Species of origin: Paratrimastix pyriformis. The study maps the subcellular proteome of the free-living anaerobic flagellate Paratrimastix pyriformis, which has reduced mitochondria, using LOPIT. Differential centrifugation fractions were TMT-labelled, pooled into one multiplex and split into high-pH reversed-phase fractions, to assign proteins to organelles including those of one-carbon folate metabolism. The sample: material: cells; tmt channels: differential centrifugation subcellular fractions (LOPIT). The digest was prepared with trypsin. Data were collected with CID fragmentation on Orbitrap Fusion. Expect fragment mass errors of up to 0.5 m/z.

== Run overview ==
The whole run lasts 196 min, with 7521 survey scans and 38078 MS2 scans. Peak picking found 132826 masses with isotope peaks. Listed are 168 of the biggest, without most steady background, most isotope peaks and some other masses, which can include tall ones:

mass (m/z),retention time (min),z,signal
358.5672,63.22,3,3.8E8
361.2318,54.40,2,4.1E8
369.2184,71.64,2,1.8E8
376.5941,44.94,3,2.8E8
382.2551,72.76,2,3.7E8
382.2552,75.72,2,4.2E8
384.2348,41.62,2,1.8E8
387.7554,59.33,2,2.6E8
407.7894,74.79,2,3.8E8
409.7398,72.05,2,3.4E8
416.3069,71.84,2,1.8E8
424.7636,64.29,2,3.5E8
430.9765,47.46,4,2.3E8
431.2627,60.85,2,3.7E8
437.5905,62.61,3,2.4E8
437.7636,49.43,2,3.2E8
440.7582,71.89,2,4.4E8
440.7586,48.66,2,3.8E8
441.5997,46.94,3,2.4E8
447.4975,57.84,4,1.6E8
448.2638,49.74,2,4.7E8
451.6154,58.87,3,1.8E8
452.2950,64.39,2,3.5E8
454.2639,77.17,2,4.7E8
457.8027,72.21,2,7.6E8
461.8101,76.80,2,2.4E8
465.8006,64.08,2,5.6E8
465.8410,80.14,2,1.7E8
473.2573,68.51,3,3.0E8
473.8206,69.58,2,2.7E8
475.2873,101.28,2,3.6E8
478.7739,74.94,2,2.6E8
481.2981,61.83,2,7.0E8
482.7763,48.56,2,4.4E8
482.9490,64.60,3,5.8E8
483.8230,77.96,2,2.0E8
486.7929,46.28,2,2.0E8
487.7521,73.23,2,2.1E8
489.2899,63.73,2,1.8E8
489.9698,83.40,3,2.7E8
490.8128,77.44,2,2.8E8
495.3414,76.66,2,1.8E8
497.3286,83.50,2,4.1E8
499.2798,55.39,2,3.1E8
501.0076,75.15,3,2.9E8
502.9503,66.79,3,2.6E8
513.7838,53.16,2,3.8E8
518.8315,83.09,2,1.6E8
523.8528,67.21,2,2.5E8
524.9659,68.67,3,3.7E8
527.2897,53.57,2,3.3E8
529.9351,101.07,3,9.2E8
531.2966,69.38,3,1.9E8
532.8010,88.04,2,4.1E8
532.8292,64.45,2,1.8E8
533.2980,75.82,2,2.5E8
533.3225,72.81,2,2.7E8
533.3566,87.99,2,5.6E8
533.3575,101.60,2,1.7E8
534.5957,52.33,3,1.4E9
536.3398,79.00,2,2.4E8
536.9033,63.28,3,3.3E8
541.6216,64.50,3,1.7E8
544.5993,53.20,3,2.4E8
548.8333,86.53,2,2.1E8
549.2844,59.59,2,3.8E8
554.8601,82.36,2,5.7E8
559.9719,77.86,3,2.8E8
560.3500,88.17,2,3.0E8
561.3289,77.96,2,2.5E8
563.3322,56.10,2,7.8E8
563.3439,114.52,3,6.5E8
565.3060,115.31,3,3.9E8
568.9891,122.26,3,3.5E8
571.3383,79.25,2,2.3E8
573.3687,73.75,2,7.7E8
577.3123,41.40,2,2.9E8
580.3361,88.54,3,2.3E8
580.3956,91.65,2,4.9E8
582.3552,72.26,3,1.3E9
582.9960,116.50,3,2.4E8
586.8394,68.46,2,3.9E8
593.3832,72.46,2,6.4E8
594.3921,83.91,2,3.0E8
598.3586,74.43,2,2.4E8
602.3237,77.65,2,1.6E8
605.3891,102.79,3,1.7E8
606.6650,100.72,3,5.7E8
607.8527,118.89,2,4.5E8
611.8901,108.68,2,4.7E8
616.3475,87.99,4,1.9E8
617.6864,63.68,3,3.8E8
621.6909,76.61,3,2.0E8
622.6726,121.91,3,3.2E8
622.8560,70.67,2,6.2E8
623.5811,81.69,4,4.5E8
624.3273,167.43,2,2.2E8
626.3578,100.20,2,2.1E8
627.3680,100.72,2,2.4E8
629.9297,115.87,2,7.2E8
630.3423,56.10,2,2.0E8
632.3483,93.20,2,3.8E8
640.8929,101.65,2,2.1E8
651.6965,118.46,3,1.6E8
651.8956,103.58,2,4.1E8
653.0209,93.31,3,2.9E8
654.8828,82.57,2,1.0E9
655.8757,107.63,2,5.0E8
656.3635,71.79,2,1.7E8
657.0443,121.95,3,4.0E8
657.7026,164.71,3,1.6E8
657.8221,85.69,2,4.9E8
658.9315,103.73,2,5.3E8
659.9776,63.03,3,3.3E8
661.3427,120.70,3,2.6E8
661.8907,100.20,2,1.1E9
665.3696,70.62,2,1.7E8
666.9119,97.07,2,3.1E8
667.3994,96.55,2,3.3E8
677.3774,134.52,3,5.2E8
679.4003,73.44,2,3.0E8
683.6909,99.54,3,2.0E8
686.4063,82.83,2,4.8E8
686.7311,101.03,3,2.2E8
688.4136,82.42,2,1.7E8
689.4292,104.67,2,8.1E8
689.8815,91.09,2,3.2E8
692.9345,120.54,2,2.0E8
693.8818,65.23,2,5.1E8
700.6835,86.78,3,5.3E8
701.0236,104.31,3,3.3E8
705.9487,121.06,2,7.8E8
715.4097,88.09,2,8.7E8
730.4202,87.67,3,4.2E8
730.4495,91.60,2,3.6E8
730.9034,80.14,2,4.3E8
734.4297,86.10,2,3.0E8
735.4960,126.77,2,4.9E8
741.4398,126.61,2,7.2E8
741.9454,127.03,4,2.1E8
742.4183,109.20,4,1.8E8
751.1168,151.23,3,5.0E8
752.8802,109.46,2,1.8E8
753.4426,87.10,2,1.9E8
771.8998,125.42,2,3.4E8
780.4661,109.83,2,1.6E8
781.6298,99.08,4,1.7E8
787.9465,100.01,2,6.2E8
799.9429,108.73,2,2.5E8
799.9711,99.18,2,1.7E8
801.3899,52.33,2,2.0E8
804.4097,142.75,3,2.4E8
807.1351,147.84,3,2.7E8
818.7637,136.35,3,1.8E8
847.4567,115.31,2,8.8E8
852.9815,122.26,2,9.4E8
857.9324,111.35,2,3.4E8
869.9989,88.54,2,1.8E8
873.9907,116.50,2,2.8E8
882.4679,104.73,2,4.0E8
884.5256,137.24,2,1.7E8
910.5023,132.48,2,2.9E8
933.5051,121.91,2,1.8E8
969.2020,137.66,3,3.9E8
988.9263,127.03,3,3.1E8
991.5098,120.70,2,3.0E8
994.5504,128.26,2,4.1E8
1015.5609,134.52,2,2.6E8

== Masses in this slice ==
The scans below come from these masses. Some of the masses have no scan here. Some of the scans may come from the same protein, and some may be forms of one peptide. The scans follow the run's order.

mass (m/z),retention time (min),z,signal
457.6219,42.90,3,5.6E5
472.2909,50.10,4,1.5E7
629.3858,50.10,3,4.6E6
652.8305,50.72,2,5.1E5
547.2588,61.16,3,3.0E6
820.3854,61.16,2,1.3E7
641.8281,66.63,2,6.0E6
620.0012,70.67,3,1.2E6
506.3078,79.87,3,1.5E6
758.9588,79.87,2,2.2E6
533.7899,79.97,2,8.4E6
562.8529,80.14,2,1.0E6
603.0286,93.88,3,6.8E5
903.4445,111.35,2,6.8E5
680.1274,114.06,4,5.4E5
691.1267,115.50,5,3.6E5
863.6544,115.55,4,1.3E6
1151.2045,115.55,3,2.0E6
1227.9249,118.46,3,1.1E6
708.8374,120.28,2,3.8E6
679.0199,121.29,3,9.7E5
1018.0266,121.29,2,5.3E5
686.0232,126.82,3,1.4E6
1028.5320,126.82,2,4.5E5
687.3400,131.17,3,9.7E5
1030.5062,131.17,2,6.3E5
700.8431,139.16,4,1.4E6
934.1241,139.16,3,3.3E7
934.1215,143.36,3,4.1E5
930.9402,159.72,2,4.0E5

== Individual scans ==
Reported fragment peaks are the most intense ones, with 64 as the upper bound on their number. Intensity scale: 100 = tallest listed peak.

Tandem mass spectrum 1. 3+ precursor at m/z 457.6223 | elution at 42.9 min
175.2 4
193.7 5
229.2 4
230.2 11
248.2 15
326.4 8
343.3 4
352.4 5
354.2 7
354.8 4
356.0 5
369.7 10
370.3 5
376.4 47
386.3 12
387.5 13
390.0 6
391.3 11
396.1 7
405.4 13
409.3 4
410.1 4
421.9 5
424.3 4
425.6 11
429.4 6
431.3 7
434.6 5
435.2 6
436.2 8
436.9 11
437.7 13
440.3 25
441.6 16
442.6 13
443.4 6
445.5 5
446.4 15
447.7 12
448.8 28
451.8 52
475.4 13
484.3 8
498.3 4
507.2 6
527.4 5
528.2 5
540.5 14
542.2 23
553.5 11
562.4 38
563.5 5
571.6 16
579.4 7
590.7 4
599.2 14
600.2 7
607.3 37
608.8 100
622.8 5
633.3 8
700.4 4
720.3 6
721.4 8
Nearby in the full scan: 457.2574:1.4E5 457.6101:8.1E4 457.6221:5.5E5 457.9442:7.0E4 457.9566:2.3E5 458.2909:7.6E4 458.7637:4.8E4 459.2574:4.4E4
Ranked matches: {"[+229.1629]-RAPPSASVK[+229.1629]": "99%"}
Protein: U4/U6.U5 tri-snRNP-associated protein 1 (PAPYR_5853, A0ABQ8UGU2)
Identified fragments: precursor-H2O 3+ at 451.8 | y1 at 376.4 | y3 at 562.4 | b7 2+ or y7-H2O 2+ at 448.8 | y2 at 475.4 | b6 2+ at 405.4 | b1 at 386.3 | b5 2+ at 369.7 | y4 at 633.3 | b4 2+ at 326.4 | a2 at 429.4 | y3 isotope at 563.5 | y6 2+ at 409.3

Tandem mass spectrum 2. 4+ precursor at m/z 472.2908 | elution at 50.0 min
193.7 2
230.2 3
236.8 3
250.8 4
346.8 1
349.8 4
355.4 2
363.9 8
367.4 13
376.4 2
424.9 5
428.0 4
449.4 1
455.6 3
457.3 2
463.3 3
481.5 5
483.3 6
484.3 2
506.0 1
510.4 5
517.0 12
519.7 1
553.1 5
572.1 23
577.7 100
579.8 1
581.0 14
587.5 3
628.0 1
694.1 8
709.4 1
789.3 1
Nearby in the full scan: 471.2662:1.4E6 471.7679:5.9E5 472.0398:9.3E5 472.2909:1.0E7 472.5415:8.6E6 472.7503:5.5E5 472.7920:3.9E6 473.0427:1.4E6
Ranked matches: {"[+229.1629]-RNPEQAIDK[+229.1629]K[+229.1629]": "99%"}
Protein: RNA binding protein (PAPYR_1901, A0ABQ8UYD9)
Identified fragments: b8 2+ at 577.7 | y6-H2O 2+ at 572.1 | y6 2+ at 581.0 | y2 2+ at 367.4 | y5 2+ at 517.0 | y8 2+ at 694.1 | b4 2+ at 363.9 | b2-NH3 at 483.3 | y4 2+ at 481.5 | b2 2+ at 250.8 | b5 2+ at 428.0 | b2-NH3 isotope at 484.3

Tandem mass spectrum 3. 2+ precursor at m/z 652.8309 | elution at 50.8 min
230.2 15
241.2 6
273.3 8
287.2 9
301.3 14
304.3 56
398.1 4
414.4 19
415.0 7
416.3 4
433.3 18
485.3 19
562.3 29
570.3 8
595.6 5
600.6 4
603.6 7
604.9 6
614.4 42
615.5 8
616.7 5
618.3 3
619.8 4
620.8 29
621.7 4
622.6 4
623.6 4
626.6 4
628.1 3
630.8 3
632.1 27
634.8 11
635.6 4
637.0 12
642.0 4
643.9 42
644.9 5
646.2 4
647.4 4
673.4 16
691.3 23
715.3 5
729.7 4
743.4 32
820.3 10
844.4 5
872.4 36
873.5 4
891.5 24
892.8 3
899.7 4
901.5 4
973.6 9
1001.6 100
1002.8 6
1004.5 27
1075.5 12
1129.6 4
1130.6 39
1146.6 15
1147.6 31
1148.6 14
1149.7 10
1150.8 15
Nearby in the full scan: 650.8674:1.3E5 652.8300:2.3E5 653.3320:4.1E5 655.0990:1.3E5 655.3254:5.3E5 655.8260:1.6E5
Ranked matches: {"[+229.1629]-ALAEEEEER": "99%"}
Protein: ODAD1 central coiled coil region domain-containing protein (PAPYR_2210, A0ABQ8UTX8)
Identified fragments: b7 at 1001.6 | y2 at 304.3 | precursor-H2O 2+ at 643.9 | b4 at 614.4 | b8 at 1130.6 | b6 at 872.4 | b5 at 743.4 | y4 at 562.3 | y8 at 1004.5 | y7 at 891.5 | y5 at 691.3 | b2 at 414.4 | b3 at 485.3 | y3 at 433.3 | y5-H2O at 673.4 | b1 at 301.3 | y6 at 820.3 | y2-NH3 at 287.2 | a7 at 973.6 | b4 isotope at 615.5 | a1 at 273.3 | b7 isotope at 1002.8 | y3-NH3 at 416.3

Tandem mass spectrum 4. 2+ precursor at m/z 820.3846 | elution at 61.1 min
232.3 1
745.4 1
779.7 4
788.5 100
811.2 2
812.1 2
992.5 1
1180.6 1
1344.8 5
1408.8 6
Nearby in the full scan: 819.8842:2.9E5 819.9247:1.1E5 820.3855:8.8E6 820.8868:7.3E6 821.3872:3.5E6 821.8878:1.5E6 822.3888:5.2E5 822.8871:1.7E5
Ranked matches: {"[+229.1629]-AAM[+15.9949]EMNGTEIDGR": "85%"}
Protein: RNA binding protein (PAPYR_1901, A0ABQ8UYD9)
Identified fragments: b11 at 1408.8 | b5 at 779.7 | precursor-H2O 2+ at 811.2 | y2 at 232.3 | y9 at 992.5 | b9 at 1180.6

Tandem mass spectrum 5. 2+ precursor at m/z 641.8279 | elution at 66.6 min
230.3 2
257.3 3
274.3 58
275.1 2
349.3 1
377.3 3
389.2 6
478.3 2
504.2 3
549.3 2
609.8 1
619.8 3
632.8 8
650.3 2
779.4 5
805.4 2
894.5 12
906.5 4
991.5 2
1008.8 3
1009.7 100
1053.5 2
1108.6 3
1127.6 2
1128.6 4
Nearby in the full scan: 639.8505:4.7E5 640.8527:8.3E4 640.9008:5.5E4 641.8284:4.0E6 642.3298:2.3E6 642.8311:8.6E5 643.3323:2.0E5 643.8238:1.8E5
Ranked matches: {"[+229.1629]-FTATEDDVR": "99%"}
Protein: RNA binding protein (PAPYR_1901, A0ABQ8UYD9)
Identified fragments: b7 at 1009.7 | y2 at 274.3 | b6 at 894.5 | precursor-H2O 2+ at 632.8 | y3 at 389.2 | b5 at 779.4 | y8 at 906.5 | b1 at 377.3 | b8 at 1108.6 | y4 at 504.2 | y2-NH3 at 257.3 | b3 at 549.3 | b7-H2O at 991.5 | b2 at 478.3 | b4 at 650.3 | a1 at 349.3

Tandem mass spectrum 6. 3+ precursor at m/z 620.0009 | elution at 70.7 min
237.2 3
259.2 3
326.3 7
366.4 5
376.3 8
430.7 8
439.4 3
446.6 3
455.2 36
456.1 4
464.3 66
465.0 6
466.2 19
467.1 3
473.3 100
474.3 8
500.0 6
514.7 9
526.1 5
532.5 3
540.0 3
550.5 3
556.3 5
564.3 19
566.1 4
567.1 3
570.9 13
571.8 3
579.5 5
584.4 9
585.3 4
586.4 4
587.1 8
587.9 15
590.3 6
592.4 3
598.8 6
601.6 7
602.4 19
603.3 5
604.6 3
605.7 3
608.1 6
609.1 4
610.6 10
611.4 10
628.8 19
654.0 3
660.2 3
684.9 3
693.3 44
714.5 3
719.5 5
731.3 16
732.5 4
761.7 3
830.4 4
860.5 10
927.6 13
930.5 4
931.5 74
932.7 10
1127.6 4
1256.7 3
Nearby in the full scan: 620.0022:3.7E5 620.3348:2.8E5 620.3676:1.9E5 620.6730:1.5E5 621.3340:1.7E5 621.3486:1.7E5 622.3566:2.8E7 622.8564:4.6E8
Ranked matches: {"[+229.1629]-EAATEEAPVEEPK[+229.1629]": "99%"}
Protein: RNA binding protein (PAPYR_1901, A0ABQ8UYD9)
Identified fragments: y2 at 473.3 | b7 at 931.5 | y6 2+ at 464.3 | b11 2+ at 693.3 | b7 2+ at 466.2 | y8 2+ or b9 2+ at 564.3 | y9 2+ or b10 2+ at 628.8 | y3 or b4 at 602.4 | b5 or y4 at 731.3 | y6 at 927.6 | b6 at 860.5 | b8 2+ at 514.7 | b4-H2O or y3-H2O at 584.4 | y2 isotope at 474.3 | b6 2+ at 430.7 | y1 at 376.3 | y7 2+ at 500.0 | y5 at 830.4 | y2 2+ at 237.2

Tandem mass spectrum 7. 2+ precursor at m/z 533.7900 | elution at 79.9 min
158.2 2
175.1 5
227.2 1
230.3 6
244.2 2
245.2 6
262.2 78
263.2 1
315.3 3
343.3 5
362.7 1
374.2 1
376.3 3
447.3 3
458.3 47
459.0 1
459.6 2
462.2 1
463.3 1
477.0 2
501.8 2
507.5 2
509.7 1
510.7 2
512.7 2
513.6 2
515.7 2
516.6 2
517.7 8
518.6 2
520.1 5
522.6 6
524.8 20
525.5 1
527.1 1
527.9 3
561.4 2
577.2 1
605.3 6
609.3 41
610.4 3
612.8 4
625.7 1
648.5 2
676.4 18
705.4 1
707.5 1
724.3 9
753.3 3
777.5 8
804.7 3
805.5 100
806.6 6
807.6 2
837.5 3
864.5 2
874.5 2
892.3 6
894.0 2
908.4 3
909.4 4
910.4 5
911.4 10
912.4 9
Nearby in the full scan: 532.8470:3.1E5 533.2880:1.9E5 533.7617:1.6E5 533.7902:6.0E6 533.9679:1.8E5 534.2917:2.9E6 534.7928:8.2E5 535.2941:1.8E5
Ranked matches: {"[+229.1629]-LDFAQ[+0.9840]SR": "99%"}
Protein: RNA binding protein (PAPYR_1901, A0ABQ8UYD9)
Identified fragments: b5 at 805.5 | y2 at 262.2 | b2 at 458.3 | y5 at 609.3 | precursor-H2O 2+ at 524.8 | b4 at 676.4 | y6 at 724.3 | a5 at 777.5 | b5 isotope at 806.6 | b6 at 892.3 | y2-NH3 at 245.2 | b3 at 605.3 | b1 at 343.3 | y1 at 175.1 | y5 isotope at 610.4 | a1 at 315.3 | y2-H2O at 244.2 | b6-H2O at 874.5 | y1-NH3 at 158.2

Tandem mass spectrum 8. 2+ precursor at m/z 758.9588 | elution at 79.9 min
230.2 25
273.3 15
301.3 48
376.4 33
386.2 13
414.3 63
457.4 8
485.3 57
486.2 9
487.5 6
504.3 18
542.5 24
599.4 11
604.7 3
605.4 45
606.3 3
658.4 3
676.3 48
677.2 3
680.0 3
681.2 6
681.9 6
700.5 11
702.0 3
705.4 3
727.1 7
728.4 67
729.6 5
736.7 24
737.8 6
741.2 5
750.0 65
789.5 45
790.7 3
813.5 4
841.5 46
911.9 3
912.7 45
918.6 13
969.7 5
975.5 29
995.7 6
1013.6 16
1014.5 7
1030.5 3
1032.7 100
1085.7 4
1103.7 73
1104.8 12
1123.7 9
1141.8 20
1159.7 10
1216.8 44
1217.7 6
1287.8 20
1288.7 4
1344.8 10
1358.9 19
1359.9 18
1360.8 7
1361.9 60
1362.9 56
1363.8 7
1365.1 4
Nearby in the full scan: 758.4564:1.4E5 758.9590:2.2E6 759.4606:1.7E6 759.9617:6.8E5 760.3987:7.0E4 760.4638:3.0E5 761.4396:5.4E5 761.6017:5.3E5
Ranked matches: {"[+229.1629]-ALAGGELATQK[+229.1629]": "99%"}
Protein: U4/U6.U5 tri-snRNP-associated protein 1 (PAPYR_5853, A0ABQ8UGU2)
Identified fragments: y8 at 1032.7 | y9 at 1103.7 | b6 at 728.4 | precursor-H2O 2+ at 750.0 | b2 at 414.3 | b3 at 485.3 | y4 at 676.3 | b1 at 301.3 | b7 at 841.5 | y5 at 789.5 | b8 at 912.7 | y3 at 605.4 | y10 at 1216.8 | y1 at 376.4 | y7 at 975.5 | b4 at 542.5 | b10 at 1141.8 | y2 at 504.3 | b9 at 1013.6 | a1 at 273.3 | y6 at 918.6 | a2 at 386.2 | y9 isotope at 1104.8 | b5 at 599.4 | a6 at 700.5 | b10-H2O at 1123.7 | b3 isotope at 486.2 | a3 at 457.4 | b9-H2O at 995.7 | y10 isotope at 1217.7 | a7 at 813.5 | y9-H2O at 1085.7 | y3 isotope at 606.3 | y4 isotope at 677.2 | y5 isotope at 790.7 | y4-H2O at 658.4

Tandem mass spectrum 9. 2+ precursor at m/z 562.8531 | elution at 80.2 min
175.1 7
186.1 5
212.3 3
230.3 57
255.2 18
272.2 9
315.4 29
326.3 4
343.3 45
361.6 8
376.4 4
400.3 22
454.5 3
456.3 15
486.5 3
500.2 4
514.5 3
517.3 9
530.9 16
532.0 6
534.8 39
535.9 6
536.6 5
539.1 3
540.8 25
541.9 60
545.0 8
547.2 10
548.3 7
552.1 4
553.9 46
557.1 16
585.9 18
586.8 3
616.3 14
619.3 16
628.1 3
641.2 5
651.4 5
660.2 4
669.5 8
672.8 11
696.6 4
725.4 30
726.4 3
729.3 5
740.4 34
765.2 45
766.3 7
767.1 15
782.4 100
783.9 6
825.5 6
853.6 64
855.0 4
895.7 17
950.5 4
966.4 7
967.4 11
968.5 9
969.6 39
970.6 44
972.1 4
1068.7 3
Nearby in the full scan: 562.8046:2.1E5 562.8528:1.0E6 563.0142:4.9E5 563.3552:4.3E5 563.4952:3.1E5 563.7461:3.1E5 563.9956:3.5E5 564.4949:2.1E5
Ranked matches: {"[+229.1629]-IGPATALPR": "99%"}
Protein: U4/U6.U5 tri-snRNP-associated protein 1 (PAPYR_5853, A0ABQ8UGU2)
Identified fragments: y8 at 782.4 | b7 at 853.6 | precursor-H2O 2+ at 553.9 | b1 at 343.3 | b6 at 740.4 | y7 at 725.4 | b2 at 400.3 | y2-NH3 at 255.2 | y4 at 456.3 | y2 at 272.2 | b5 at 669.5 | y1 at 175.1 | b5-H2O at 651.4 | b8 at 950.5 | y7 isotope at 726.4

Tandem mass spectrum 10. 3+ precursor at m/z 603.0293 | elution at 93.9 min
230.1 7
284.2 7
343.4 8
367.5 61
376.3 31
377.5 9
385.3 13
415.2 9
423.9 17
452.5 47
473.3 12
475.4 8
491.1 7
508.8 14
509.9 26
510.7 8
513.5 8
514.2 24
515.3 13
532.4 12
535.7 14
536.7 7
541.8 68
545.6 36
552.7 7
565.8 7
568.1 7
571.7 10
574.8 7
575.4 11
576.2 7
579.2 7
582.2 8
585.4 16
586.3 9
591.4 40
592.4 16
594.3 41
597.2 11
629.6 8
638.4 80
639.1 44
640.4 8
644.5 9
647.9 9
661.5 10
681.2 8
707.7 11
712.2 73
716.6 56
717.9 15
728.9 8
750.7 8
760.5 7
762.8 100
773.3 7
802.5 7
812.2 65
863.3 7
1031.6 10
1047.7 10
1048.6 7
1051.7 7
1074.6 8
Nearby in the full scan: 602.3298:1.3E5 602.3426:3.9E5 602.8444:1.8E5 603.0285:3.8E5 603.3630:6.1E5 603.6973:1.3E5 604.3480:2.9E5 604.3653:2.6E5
Ranked matches: {"AIVTFADADGLK[+229.1629]K[+229.1629]": "99%"}
Protein: RNA binding protein (PAPYR_1901, A0ABQ8UYD9)
Identified fragments: y10 2+ at 762.8 | y8 2+ at 638.4 | y9 2+ at 712.2 | y11 3+ at 541.8 | y11 2+ at 812.2 | y2 2+ at 367.5 | b12 2+ at 716.6 | y4 2+ or b9 2+ at 452.5 | y6 2+ at 545.6 | y1 at 376.3 | y5 2+ at 509.9 | b5-H2O at 514.2 | y3 2+ at 423.9 | b6-H2O at 585.4 | y10 3+ at 508.8 | b4 at 385.3 | b5 at 532.4 | precursor-H2O 3+ at 597.2 | y1 isotope at 377.5 | y8-H2O 2+ at 629.6 | b11 at 1074.6 | b3 at 284.2

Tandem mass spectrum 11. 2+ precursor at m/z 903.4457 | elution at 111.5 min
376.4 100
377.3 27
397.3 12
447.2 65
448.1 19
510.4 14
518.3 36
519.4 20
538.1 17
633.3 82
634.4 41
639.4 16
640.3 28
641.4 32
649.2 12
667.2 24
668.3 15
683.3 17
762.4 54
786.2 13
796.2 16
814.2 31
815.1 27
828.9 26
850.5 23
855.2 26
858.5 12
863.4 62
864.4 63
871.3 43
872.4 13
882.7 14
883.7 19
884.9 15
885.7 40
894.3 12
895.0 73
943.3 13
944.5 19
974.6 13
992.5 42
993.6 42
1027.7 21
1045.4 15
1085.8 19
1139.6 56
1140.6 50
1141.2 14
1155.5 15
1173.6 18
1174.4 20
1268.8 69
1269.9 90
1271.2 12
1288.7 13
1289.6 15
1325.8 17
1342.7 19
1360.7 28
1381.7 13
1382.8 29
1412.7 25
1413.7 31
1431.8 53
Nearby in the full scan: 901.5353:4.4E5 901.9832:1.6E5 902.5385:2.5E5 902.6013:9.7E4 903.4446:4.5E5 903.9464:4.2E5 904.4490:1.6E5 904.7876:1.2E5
Ranked matches: {"GFGYIEFETEDAAK[+229.1629]": "99%"}
Protein: RNA binding protein (PAPYR_1901, A0ABQ8UYD9)
Identified fragments: y1 at 376.4 | y4 at 633.3 | y9 at 1268.8 | y2 at 447.2 | y6 at 863.4 | y8 at 1139.6 | y5 at 762.4 | y8 isotope at 1140.6 | y7 at 992.5 | y4 isotope at 634.4 | y3 at 518.3 | b7 at 814.2 | y1 isotope at 377.3 | b13-H2O at 1412.7 | b6 at 667.2 | y2 isotope at 448.1 | b10 at 1173.6 | b5 at 538.1 | a6 at 639.4 | b10-H2O at 1155.5 | a5 at 510.4 | b8 at 943.3 | y10 at 1381.7 | b11 at 1288.7 | y7-H2O at 974.6 | a4 at 397.3 | b6-H2O at 649.2 | precursor-H2O 2+ at 894.3

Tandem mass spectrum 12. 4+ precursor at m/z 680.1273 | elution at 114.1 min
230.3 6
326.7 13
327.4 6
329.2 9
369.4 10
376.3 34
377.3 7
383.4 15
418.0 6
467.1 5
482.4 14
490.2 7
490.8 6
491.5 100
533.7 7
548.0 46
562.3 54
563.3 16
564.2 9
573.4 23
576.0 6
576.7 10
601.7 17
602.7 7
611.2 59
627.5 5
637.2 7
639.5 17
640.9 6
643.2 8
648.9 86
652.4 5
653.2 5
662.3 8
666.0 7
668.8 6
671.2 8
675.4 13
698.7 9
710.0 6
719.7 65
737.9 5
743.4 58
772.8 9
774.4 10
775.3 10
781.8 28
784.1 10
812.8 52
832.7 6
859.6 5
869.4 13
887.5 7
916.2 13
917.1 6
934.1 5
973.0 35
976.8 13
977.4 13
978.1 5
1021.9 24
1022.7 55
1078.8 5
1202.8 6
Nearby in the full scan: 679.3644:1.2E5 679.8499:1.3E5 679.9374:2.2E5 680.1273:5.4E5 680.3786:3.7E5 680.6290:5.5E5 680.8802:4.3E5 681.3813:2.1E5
Ranked matches: {"[+229.1629]-VAHDISELGEDQGHILVLADK[+229.1629]": "99%"}
Protein: U4/U6.U5 tri-snRNP-associated protein 1 (PAPYR_5853, A0ABQ8UGU2)
Identified fragments: y2 or b7 2+ at 491.5 | b16 3+ at 648.9 | y11 2+ or b18 3+ at 719.7 | b15 3+ at 611.2 | b19 3+ at 743.4 | y3 at 562.3 | y13 2+ at 812.8 | b8 2+ at 548.0 | y1 at 376.3 | b13-H2O 2+ or b20 3+ at 781.8 | b17 2+ at 1021.9 | b14 3+ at 573.4 | y3 isotope at 563.3 | b5 2+ at 383.4 | b4 2+ at 326.7 | y4 at 675.4 | b15 2+ at 916.2 | y14 2+ or y6-H2O at 869.4 | y16 2+ at 976.8 | b9 2+ at 576.7 | y12 2+ at 784.1 | y5 at 774.4 | b11 2+ at 698.7 | b1 at 329.2 | y1 isotope at 377.3 | y6 at 887.5 | b10 2+ at 640.9 | b14 2+ at 859.6 | b18 2+ at 1078.8 | b4 at 652.4

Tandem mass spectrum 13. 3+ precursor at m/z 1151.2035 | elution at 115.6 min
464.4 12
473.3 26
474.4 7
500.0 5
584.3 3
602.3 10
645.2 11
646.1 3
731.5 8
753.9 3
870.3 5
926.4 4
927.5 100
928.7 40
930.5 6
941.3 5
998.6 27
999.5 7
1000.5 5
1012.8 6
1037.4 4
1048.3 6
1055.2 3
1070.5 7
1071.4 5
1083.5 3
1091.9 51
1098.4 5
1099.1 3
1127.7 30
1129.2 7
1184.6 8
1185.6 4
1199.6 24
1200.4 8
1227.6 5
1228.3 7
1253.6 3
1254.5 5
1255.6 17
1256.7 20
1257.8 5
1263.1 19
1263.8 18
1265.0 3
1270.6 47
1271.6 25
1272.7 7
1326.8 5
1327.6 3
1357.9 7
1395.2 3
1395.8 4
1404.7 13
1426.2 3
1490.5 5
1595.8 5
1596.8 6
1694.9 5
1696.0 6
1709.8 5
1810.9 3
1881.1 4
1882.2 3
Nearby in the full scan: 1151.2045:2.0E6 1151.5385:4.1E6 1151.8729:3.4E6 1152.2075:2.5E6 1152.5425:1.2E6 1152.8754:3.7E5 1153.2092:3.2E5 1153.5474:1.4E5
Relative to scan 6, the neutral mass is about 1593.61 Da heavier. The peaks in common include that scan's y2, y6, y6 2+ and y7 2+. Moved by the same mass, divided by the ion's charge: scan 6's b6 2+ to 1227.6 (b22 2+ here), b7 2+ to 1263.1 (b23 2+ here).
Ranked matches: {"QEEEEPQAEEAPEVVEEAATEEAPVEEPK[+229.1629]": "99%"}
Protein: RNA binding protein (PAPYR_1901, A0ABQ8UYD9)
Identified fragments: y6 at 927.5 | y18 2+ at 1091.9 | b11 at 1270.6 | y6 isotope at 928.7 | y8 at 1127.7 | y7 at 998.6 | y2 at 473.3 | b11 isotope at 1271.6 | b10 at 1199.6 | y9 at 1256.7 | b23 2+ at 1263.1 | y6 2+ at 464.4 | b5 at 645.2 | y3 at 602.3 | y4 at 731.5 | b10 isotope at 1200.4 | y10 at 1357.9 | y7 isotope at 999.5 | y2 isotope at 474.4 | b9 at 1070.5 | b15 isotope at 1696.0 | b14 isotope at 1596.8 | b15 at 1694.9 | b14 at 1595.8 | b8 at 941.3 | b9 isotope at 1071.4 | b22 2+ at 1227.6 | y9 isotope at 1257.8 | y7 2+ at 500.0 | b11-NH3 at 1253.6 | b5 isotope at 646.1

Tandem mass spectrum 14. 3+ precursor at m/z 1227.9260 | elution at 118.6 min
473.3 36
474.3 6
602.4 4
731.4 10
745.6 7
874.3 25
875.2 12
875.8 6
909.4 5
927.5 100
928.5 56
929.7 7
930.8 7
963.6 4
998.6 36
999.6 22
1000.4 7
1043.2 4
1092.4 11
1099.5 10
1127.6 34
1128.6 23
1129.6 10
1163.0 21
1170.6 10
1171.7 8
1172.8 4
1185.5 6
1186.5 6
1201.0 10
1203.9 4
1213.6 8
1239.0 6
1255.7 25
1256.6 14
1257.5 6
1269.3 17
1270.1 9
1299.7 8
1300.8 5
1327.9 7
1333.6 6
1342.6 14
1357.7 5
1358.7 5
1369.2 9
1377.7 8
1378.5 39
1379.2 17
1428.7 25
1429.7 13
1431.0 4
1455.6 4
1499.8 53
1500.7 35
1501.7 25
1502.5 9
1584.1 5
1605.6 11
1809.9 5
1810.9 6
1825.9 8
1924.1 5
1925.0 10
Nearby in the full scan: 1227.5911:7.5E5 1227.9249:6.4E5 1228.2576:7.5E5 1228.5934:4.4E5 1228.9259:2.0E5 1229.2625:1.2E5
Ranked matches: {"[+229.1629]-QEEEEPQ[+0.9840]AEEAPEVVEEAATEEAPVEEPK[+229.1629]": "40%", "[+229.1629]-Q[+0.9840]EEEEPQAEEAPEVVEEAATEEAPVEEPK[+229.1629]": "30%"}
Positional isomers that this scan does not fully resolve.
Protein: RNA binding protein (PAPYR_1901, A0ABQ8UYD9), if the peptide is right
Identified fragments (top candidate): y6 at 927.5 | y6 isotope at 928.5 | y12 at 1499.8 | b23 2+ at 1378.5 | y2 at 473.3 | y7 at 998.6 | y8 at 1127.6 | y11 at 1428.7 | b5 at 874.3 | y8 isotope at 1128.6 | y7 isotope at 999.6 | b19 2+ at 1163.0 | b21-H2O 2+ at 1269.3 | b22 2+ at 1342.6 | b5 isotope at 875.2 | b27 2+ at 1605.6 | b17 2+ at 1092.4 | b15 at 1925.0 | y4 at 731.4 | b23-H2O 2+ at 1369.2 | b14 at 1825.9 | b20 2+ at 1213.6 | y2 isotope at 474.3 | b22-H2O 2+ at 1333.6 | y10 at 1357.7 | y10 isotope at 1358.7 | y3 at 602.4 | y17 2+ at 1043.2

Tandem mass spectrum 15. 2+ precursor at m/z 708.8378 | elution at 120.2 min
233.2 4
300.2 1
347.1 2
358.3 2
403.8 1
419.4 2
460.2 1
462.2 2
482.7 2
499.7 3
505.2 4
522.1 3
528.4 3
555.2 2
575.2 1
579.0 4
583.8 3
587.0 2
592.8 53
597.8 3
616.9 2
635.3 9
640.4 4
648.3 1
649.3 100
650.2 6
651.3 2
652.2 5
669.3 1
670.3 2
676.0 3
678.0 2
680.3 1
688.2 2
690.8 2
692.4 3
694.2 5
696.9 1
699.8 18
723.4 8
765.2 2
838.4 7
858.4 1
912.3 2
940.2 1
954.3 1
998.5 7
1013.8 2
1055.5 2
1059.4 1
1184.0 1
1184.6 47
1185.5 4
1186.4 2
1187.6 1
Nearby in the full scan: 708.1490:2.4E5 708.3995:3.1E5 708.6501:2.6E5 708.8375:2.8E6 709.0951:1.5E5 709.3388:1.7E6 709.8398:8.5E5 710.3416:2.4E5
Ranked matches: {"[+229.1629]-QFFADC[+57.0215]GEIT": "99%"}
Protein: RNA binding protein (PAPYR_1901, A0ABQ8UYD9)
Identified fragments: b8 at 1184.6 | precursor-H2O 2+ at 699.8 | b3-NH3 at 635.3 | b4 at 723.4 | b6 at 998.5 | b5 at 838.4 | y6 at 694.2 | b3 at 652.2 | y5 at 579.0 | y2 at 233.2 | b2 at 505.2 | b8 isotope at 1185.5 | y7 at 765.2

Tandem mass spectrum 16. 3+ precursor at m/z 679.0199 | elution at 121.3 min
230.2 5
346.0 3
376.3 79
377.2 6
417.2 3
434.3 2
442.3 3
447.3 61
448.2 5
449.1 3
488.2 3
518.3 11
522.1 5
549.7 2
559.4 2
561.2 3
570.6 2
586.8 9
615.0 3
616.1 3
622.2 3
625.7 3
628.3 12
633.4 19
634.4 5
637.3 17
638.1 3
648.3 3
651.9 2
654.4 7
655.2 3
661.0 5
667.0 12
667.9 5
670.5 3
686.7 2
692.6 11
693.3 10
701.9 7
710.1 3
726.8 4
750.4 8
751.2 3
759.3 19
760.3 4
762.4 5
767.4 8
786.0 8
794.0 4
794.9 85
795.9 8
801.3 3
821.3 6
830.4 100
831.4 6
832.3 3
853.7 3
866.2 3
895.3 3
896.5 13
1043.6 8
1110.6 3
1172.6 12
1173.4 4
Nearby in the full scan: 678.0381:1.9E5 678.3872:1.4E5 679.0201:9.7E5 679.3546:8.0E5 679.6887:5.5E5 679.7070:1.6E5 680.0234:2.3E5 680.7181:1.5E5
Against scan 11, the neutral mass is about 229.16 Da heavier. Recurring here: that scan's y1, y2, y3, y4 and y5. Moved by the same mass: scan 11's b5 to 767.4, b6 to 896.5, b7 to 1043.6, b8 to 1172.6.
Ranked matches: {"[+229.1629]-GFGYIEFETEDAAK[+229.1629]": "99%"}
Protein: RNA binding protein (PAPYR_1901, A0ABQ8UYD9)
Identified fragments: b13 2+ at 830.4 | b12 2+ at 794.9 | y1 at 376.3 | y2 at 447.3 | b11 2+ at 759.3 | y4 at 633.4 | b9 2+ at 637.3 | b6 at 896.5 | b8 at 1172.6 | b9-H2O 2+ at 628.3 | y3 at 518.3 | b10-H2O 2+ or b10-NH3 2+ at 693.3 | b8 2+ at 586.8 | b12-H2O 2+ at 786.0 | b11-H2O 2+ or b5-NH3 at 750.4 | b7 at 1043.6 | b5 at 767.4 | b10 2+ at 701.9 | b4 at 654.4 | y1 isotope at 377.2 | y2 isotope at 448.2 | y5 at 762.4 | y4 isotope at 634.4 | b8 isotope at 1173.4 | b4 isotope at 655.2 | b2 at 434.3

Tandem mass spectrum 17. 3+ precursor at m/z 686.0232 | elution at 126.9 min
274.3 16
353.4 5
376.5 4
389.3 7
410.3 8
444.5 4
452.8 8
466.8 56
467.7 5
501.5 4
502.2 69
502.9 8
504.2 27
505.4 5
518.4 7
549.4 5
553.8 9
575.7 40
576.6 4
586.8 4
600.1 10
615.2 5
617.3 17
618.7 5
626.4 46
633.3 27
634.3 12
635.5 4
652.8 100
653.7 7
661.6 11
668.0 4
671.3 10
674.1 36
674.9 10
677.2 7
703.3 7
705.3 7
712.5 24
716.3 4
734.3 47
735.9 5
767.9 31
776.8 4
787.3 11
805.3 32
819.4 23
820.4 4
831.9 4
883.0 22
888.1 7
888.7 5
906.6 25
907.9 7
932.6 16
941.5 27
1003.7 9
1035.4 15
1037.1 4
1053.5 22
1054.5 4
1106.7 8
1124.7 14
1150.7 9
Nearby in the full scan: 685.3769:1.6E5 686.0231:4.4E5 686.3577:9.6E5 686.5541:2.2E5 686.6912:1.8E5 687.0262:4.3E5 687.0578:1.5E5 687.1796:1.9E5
Against scan 5, the neutral mass is about 773.41 Da heavier. The peaks in common include that scan's y2, y3 and y4. Shifted by that mass: that scan's b1 to 1150.7 (b9 here).
Ranked matches: {"[+229.1629]-SAFVANIAFTATEDDVR": "99%"}
Protein: RNA binding protein (PAPYR_1901, A0ABQ8UYD9)
Identified fragments: b11-H2O 2+ at 652.8 | b8 2+ at 502.2 | b7 2+ at 466.8 | y6 at 734.3 | b10 2+ at 626.4 | b9 2+ at 575.7 | y7 at 805.3 | b13-H2O 2+ at 767.9 | y4 at 504.2 | y5 at 633.3 | b16 2+ at 941.5 | b12 2+ at 712.5 | b6 at 819.4 | b15-H2O 2+ at 883.0 | y9 at 1053.5 | b10-H2O 2+ or b4-NH3 at 617.3 | b7 at 932.6 | y2 at 274.3 | y9-H2O at 1035.4 | y7-H2O at 787.3 | b9 at 1150.7 | y10-H2O 2+ at 553.8 | b8 at 1003.7 | b6 2+ at 410.3 | y3 at 389.3 | b5 at 705.3 | y5-H2O at 615.2 | y9 isotope at 1054.5 | b6 isotope at 820.4 | y6-H2O at 716.3

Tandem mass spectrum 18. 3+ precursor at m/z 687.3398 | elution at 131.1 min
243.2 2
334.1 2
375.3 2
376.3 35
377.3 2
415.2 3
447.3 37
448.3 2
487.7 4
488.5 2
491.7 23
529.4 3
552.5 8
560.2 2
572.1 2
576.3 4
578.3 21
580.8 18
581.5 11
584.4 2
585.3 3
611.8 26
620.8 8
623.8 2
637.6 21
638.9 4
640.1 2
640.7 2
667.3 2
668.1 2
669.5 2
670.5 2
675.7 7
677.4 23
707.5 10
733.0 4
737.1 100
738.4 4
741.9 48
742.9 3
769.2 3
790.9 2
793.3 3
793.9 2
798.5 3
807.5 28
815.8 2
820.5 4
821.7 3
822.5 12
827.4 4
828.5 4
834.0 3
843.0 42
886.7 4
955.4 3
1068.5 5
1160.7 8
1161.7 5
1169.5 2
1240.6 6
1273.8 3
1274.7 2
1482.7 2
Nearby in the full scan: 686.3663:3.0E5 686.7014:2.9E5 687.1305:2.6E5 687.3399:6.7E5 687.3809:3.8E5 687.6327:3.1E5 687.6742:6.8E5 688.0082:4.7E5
Ranked matches: {"QFFADC[+57.0215]GEITALEMAK[+229.1629]": "99%"}
Protein: RNA binding protein (PAPYR_1901, A0ABQ8UYD9)
Identified fragments: b13 2+ at 741.9 | b15 2+ at 843.0 | y2 at 447.3 | y1 at 376.3 | b14 2+ at 807.5 | b11-H2O 2+ at 611.8 | b12 2+ at 677.4 | y3 at 578.3 | y10-H2O 2+ at 637.6 | y4 at 707.5 | b11 2+ at 620.8 | b11 at 1240.6 | b9 at 1068.5 | b13-H2O 2+ at 733.0 | b10-H2O 2+ at 576.3 | y5 at 820.5 | b15-H2O 2+ at 834.0 | b8 at 955.4 | b6 at 769.2 | b10 2+ at 585.3 | y1 isotope at 377.3 | y2 isotope at 448.3 | b13 at 1482.7 | b10 at 1169.5

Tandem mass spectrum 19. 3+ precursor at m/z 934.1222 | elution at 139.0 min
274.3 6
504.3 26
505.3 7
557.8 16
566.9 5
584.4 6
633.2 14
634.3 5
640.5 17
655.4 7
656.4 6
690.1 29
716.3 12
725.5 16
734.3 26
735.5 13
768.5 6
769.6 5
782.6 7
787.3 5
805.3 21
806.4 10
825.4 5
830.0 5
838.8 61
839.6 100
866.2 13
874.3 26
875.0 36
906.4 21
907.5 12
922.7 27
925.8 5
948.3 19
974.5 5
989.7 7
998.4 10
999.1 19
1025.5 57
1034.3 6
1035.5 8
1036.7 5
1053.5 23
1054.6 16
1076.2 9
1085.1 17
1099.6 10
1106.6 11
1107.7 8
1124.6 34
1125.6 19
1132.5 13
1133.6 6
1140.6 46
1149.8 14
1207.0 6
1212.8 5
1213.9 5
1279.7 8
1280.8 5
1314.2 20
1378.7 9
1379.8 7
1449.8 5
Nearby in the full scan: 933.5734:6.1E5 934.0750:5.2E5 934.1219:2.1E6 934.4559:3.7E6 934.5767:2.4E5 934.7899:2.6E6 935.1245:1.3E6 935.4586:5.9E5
Against scan 17, this peptide measures about 744.30 Da heavier. Shared peaks include that scan's y4, y5, y6, y7 and y9. Shifted by that mass, divided by the ion's charge: that scan's b5 to 1449.8 (b12 here), b6 2+ to 782.6 (b13 2+ here), b7 2+ to 838.8 (b14 2+ here), b8 2+ to 874.3 (b15 2+ here), b9 2+ to 948.3 (b16 2+ here).
Ranked matches: {"[+229.1629]-AAEEENTSAFVANIAFTATEDDVR": "99%"}
Protein: RNA binding protein (PAPYR_1901, A0ABQ8UYD9)
Identified fragments: b14 2+ at 838.8 | b18-H2O 2+ at 1025.5 | y10 at 1124.6 | y6 at 734.3 | y4 at 504.3 | b15 2+ at 874.3 | y9 at 1053.5 | y8 at 906.4 | y7 at 805.3 | b16 2+ at 948.3 | y10 isotope at 1125.6 | b10 2+ at 640.5 | y9 isotope at 1054.6 | b12 2+ at 725.5 | y5 at 633.2 | b9 at 1132.5 | y6-H2O or b12-H2O 2+ at 716.3 | y8 isotope at 907.5 | y7 isotope at 806.4 | b17 2+ at 998.4 | b11 at 1378.7 | y9-H2O at 1035.5 | b10 at 1279.7 | b13 2+ at 782.6 | y4 isotope at 505.3 | b11 isotope at 1379.8 | b9 isotope at 1133.6 | b14-H2O 2+ at 830.0 | y7-H2O at 787.3 | y9-H2O isotope at 1036.7 | b10 isotope at 1280.8 | b12 at 1449.8 | b7 at 974.5 | y5 isotope at 634.3

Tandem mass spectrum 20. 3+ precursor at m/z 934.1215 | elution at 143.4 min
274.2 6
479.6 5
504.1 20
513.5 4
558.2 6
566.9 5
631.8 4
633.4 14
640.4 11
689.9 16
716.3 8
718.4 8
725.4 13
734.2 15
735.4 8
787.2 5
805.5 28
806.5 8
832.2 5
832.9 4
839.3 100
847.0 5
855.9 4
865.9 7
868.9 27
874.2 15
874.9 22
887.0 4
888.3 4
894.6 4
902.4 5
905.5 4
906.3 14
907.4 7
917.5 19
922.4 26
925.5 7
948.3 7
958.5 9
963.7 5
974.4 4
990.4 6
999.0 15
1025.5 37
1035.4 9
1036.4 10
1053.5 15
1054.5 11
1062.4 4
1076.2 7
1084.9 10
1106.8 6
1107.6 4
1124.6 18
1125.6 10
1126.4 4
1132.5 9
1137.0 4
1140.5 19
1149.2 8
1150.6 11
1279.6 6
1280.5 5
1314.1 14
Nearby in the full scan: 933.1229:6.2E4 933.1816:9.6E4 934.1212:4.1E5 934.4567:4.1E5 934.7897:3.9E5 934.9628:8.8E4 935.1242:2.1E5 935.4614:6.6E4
Same precursor as scan 19, but 4 min later. Shared peaks include that scan's b14 2+, y4, y5, y6, y7, y8, y9 and y10.
Ranked matches: {"[+229.1629]-AAEEENTSAFVANIAFTATEDDVR": "99%"}
Protein: RNA binding protein (PAPYR_1901, A0ABQ8UYD9)
Identified fragments: b14 2+ at 839.3 | b18-H2O 2+ at 1025.5 | y7 at 805.5 | b15 2+ at 874.9 | y4 at 504.1 | y10 at 1124.6 | b17 2+ at 999.0 | y6 at 734.2 | y9 at 1053.5 | y5 at 633.4 | b23 2+ at 1314.1 | y8 at 906.3 | b12 2+ at 725.4 | y21 2+ at 1150.6 | y9 isotope at 1054.5 | b10 2+ at 640.4 | y9-NH3 at 1036.4 | y10 isotope at 1125.6 | b19 2+ at 1084.9 | b9 at 1132.5 | y9-H2O at 1035.4 | y6 isotope at 735.4 | y7 isotope at 806.5 | y6-H2O or b12-H2O 2+ at 716.3 | b20 2+ at 1149.2 | y8 isotope at 907.4 | b10 at 1279.6 | y2 at 274.2 | b10 isotope at 1280.5 | b7 at 974.4

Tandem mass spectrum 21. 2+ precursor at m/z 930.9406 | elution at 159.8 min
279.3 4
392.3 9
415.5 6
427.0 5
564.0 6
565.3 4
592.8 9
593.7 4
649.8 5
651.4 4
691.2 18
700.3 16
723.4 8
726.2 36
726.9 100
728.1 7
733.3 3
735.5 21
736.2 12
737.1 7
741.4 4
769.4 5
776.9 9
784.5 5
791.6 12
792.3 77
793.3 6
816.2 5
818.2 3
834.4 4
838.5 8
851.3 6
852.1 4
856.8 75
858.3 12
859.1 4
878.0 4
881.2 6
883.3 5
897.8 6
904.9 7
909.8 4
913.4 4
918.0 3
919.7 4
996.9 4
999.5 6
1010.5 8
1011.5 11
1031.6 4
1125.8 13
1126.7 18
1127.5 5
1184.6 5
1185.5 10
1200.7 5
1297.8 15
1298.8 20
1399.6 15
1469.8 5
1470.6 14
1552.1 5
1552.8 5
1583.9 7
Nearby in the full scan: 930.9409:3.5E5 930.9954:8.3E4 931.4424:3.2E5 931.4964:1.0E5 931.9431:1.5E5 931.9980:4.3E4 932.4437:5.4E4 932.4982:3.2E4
Relative to scan 15, this peptide measures about 444.21 Da heavier. Shared peaks include that scan's b4, b5 and b8.
Ranked matches: {"[+229.1629]-QFFADC[+57.0215]GEITALEM": "85%"}
Protein: RNA binding protein (PAPYR_1901, A0ABQ8UYD9)
Identified fragments: b9 at 1297.8 | y3 at 392.3 | b5 at 838.5 | b4 at 723.4 | b11 at 1469.8 | b8 at 1184.6 | y2 at 279.3

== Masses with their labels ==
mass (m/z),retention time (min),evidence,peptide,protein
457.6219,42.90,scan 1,[+229.1629]-RAPPSASVK[+229.1629],U4/U6.U5 tri-snRNP-associated protein 1 (A0ABQ8UGU2)
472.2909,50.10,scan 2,[+229.1629]-RNPEQAIDK[+229.1629]K[+229.1629],RNA binding protein (A0ABQ8UYD9)
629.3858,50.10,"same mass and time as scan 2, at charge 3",[+229.1629]-RNPEQAIDK[+229.1629]K[+229.1629],RNA binding protein (A0ABQ8UYD9)
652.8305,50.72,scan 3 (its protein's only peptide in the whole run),[+229.1629]-ALAEEEEER,ODAD1 central coiled coil region domain-containing protein (A0ABQ8UTX8) (rests on one peptide)
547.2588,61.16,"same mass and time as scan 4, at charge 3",[+229.1629]-AAM[+15.9949]EMNGTEIDGR,RNA binding protein (A0ABQ8UYD9)
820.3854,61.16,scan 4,[+229.1629]-AAM[+15.9949]EMNGTEIDGR,RNA binding protein (A0ABQ8UYD9)
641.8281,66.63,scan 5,[+229.1629]-FTATEDDVR,RNA binding protein (A0ABQ8UYD9)
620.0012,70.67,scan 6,[+229.1629]-EAATEEAPVEEPK[+229.1629],RNA binding protein (A0ABQ8UYD9)
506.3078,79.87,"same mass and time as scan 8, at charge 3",[+229.1629]-ALAGGELATQK[+229.1629],U4/U6.U5 tri-snRNP-associated protein 1 (A0ABQ8UGU2)
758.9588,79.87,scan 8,[+229.1629]-ALAGGELATQK[+229.1629],U4/U6.U5 tri-snRNP-associated protein 1 (A0ABQ8UGU2)
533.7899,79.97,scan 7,[+229.1629]-LDFAQ[+0.9840]SR,RNA binding protein (A0ABQ8UYD9)
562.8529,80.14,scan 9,[+229.1629]-IGPATALPR,U4/U6.U5 tri-snRNP-associated protein 1 (A0ABQ8UGU2)
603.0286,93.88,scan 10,AIVTFADADGLK[+229.1629]K[+229.1629],RNA binding protein (A0ABQ8UYD9)
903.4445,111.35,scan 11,GFGYIEFETEDAAK[+229.1629],RNA binding protein (A0ABQ8UYD9)
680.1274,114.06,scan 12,[+229.1629]-VAHDISELGEDQGHILVLADK[+229.1629],U4/U6.U5 tri-snRNP-associated protein 1 (A0ABQ8UGU2)
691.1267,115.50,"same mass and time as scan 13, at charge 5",QEEEEPQAEEAPEVVEEAATEEAPVEEPK[+229.1629],RNA binding protein (A0ABQ8UYD9)
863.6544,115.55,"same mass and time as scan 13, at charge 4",QEEEEPQAEEAPEVVEEAATEEAPVEEPK[+229.1629],RNA binding protein (A0ABQ8UYD9)
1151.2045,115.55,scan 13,QEEEEPQAEEAPEVVEEAATEEAPVEEPK[+229.1629],RNA binding protein (A0ABQ8UYD9)
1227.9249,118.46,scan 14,[+229.1629]-QEEEEPQ[+0.9840]AEEAPEVVEEAATEEAPVEEPK[+229.1629] (only a guess),"RNA binding protein (A0ABQ8UYD9), if the peptide is right"
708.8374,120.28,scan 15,[+229.1629]-QFFADC[+57.0215]GEIT,RNA binding protein (A0ABQ8UYD9)
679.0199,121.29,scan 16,[+229.1629]-GFGYIEFETEDAAK[+229.1629],RNA binding protein (A0ABQ8UYD9)
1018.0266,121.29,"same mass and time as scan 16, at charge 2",[+229.1629]-GFGYIEFETEDAAK[+229.1629],RNA binding protein (A0ABQ8UYD9)
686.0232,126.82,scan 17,[+229.1629]-SAFVANIAFTATEDDVR,RNA binding protein (A0ABQ8UYD9)
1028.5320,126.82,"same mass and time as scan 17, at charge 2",[+229.1629]-SAFVANIAFTATEDDVR,RNA binding protein (A0ABQ8UYD9)
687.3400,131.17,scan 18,QFFADC[+57.0215]GEITALEMAK[+229.1629],RNA binding protein (A0ABQ8UYD9)
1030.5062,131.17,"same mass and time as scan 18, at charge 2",QFFADC[+57.0215]GEITALEMAK[+229.1629],RNA binding protein (A0ABQ8UYD9)
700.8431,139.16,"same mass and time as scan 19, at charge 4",[+229.1629]-AAEEENTSAFVANIAFTATEDDVR,RNA binding protein (A0ABQ8UYD9)
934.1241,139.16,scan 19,[+229.1629]-AAEEENTSAFVANIAFTATEDDVR,RNA binding protein (A0ABQ8UYD9)
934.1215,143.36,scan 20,[+229.1629]-AAEEENTSAFVANIAFTATEDDVR,RNA binding protein (A0ABQ8UYD9)
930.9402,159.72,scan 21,[+229.1629]-QFFADC[+57.0215]GEITALEM,RNA binding protein (A0ABQ8UYD9)

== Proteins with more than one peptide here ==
- Scans 1, 8, 9 and 12: 4 peptides of U4/U6.U5 tri-snRNP-associated protein 1 (PAPYR_5853, A0ABQ8UGU2). These scans cover residues 201-221, 507-515, 559-567 and 769-779 of its 796 residues.
- Scans 2, 4, 5, 6, 7, 10, 11, 13, 15, 16, 17, 18, 19, 20 and 21: 13 peptides of RNA binding protein (PAPYR_1901, A0ABQ8UYD9). These scans cover residues 4-13, 19-47, 106-145, 148-160, 236-262 and 266-272 of its 358 residues. Scan 14 may belong here too.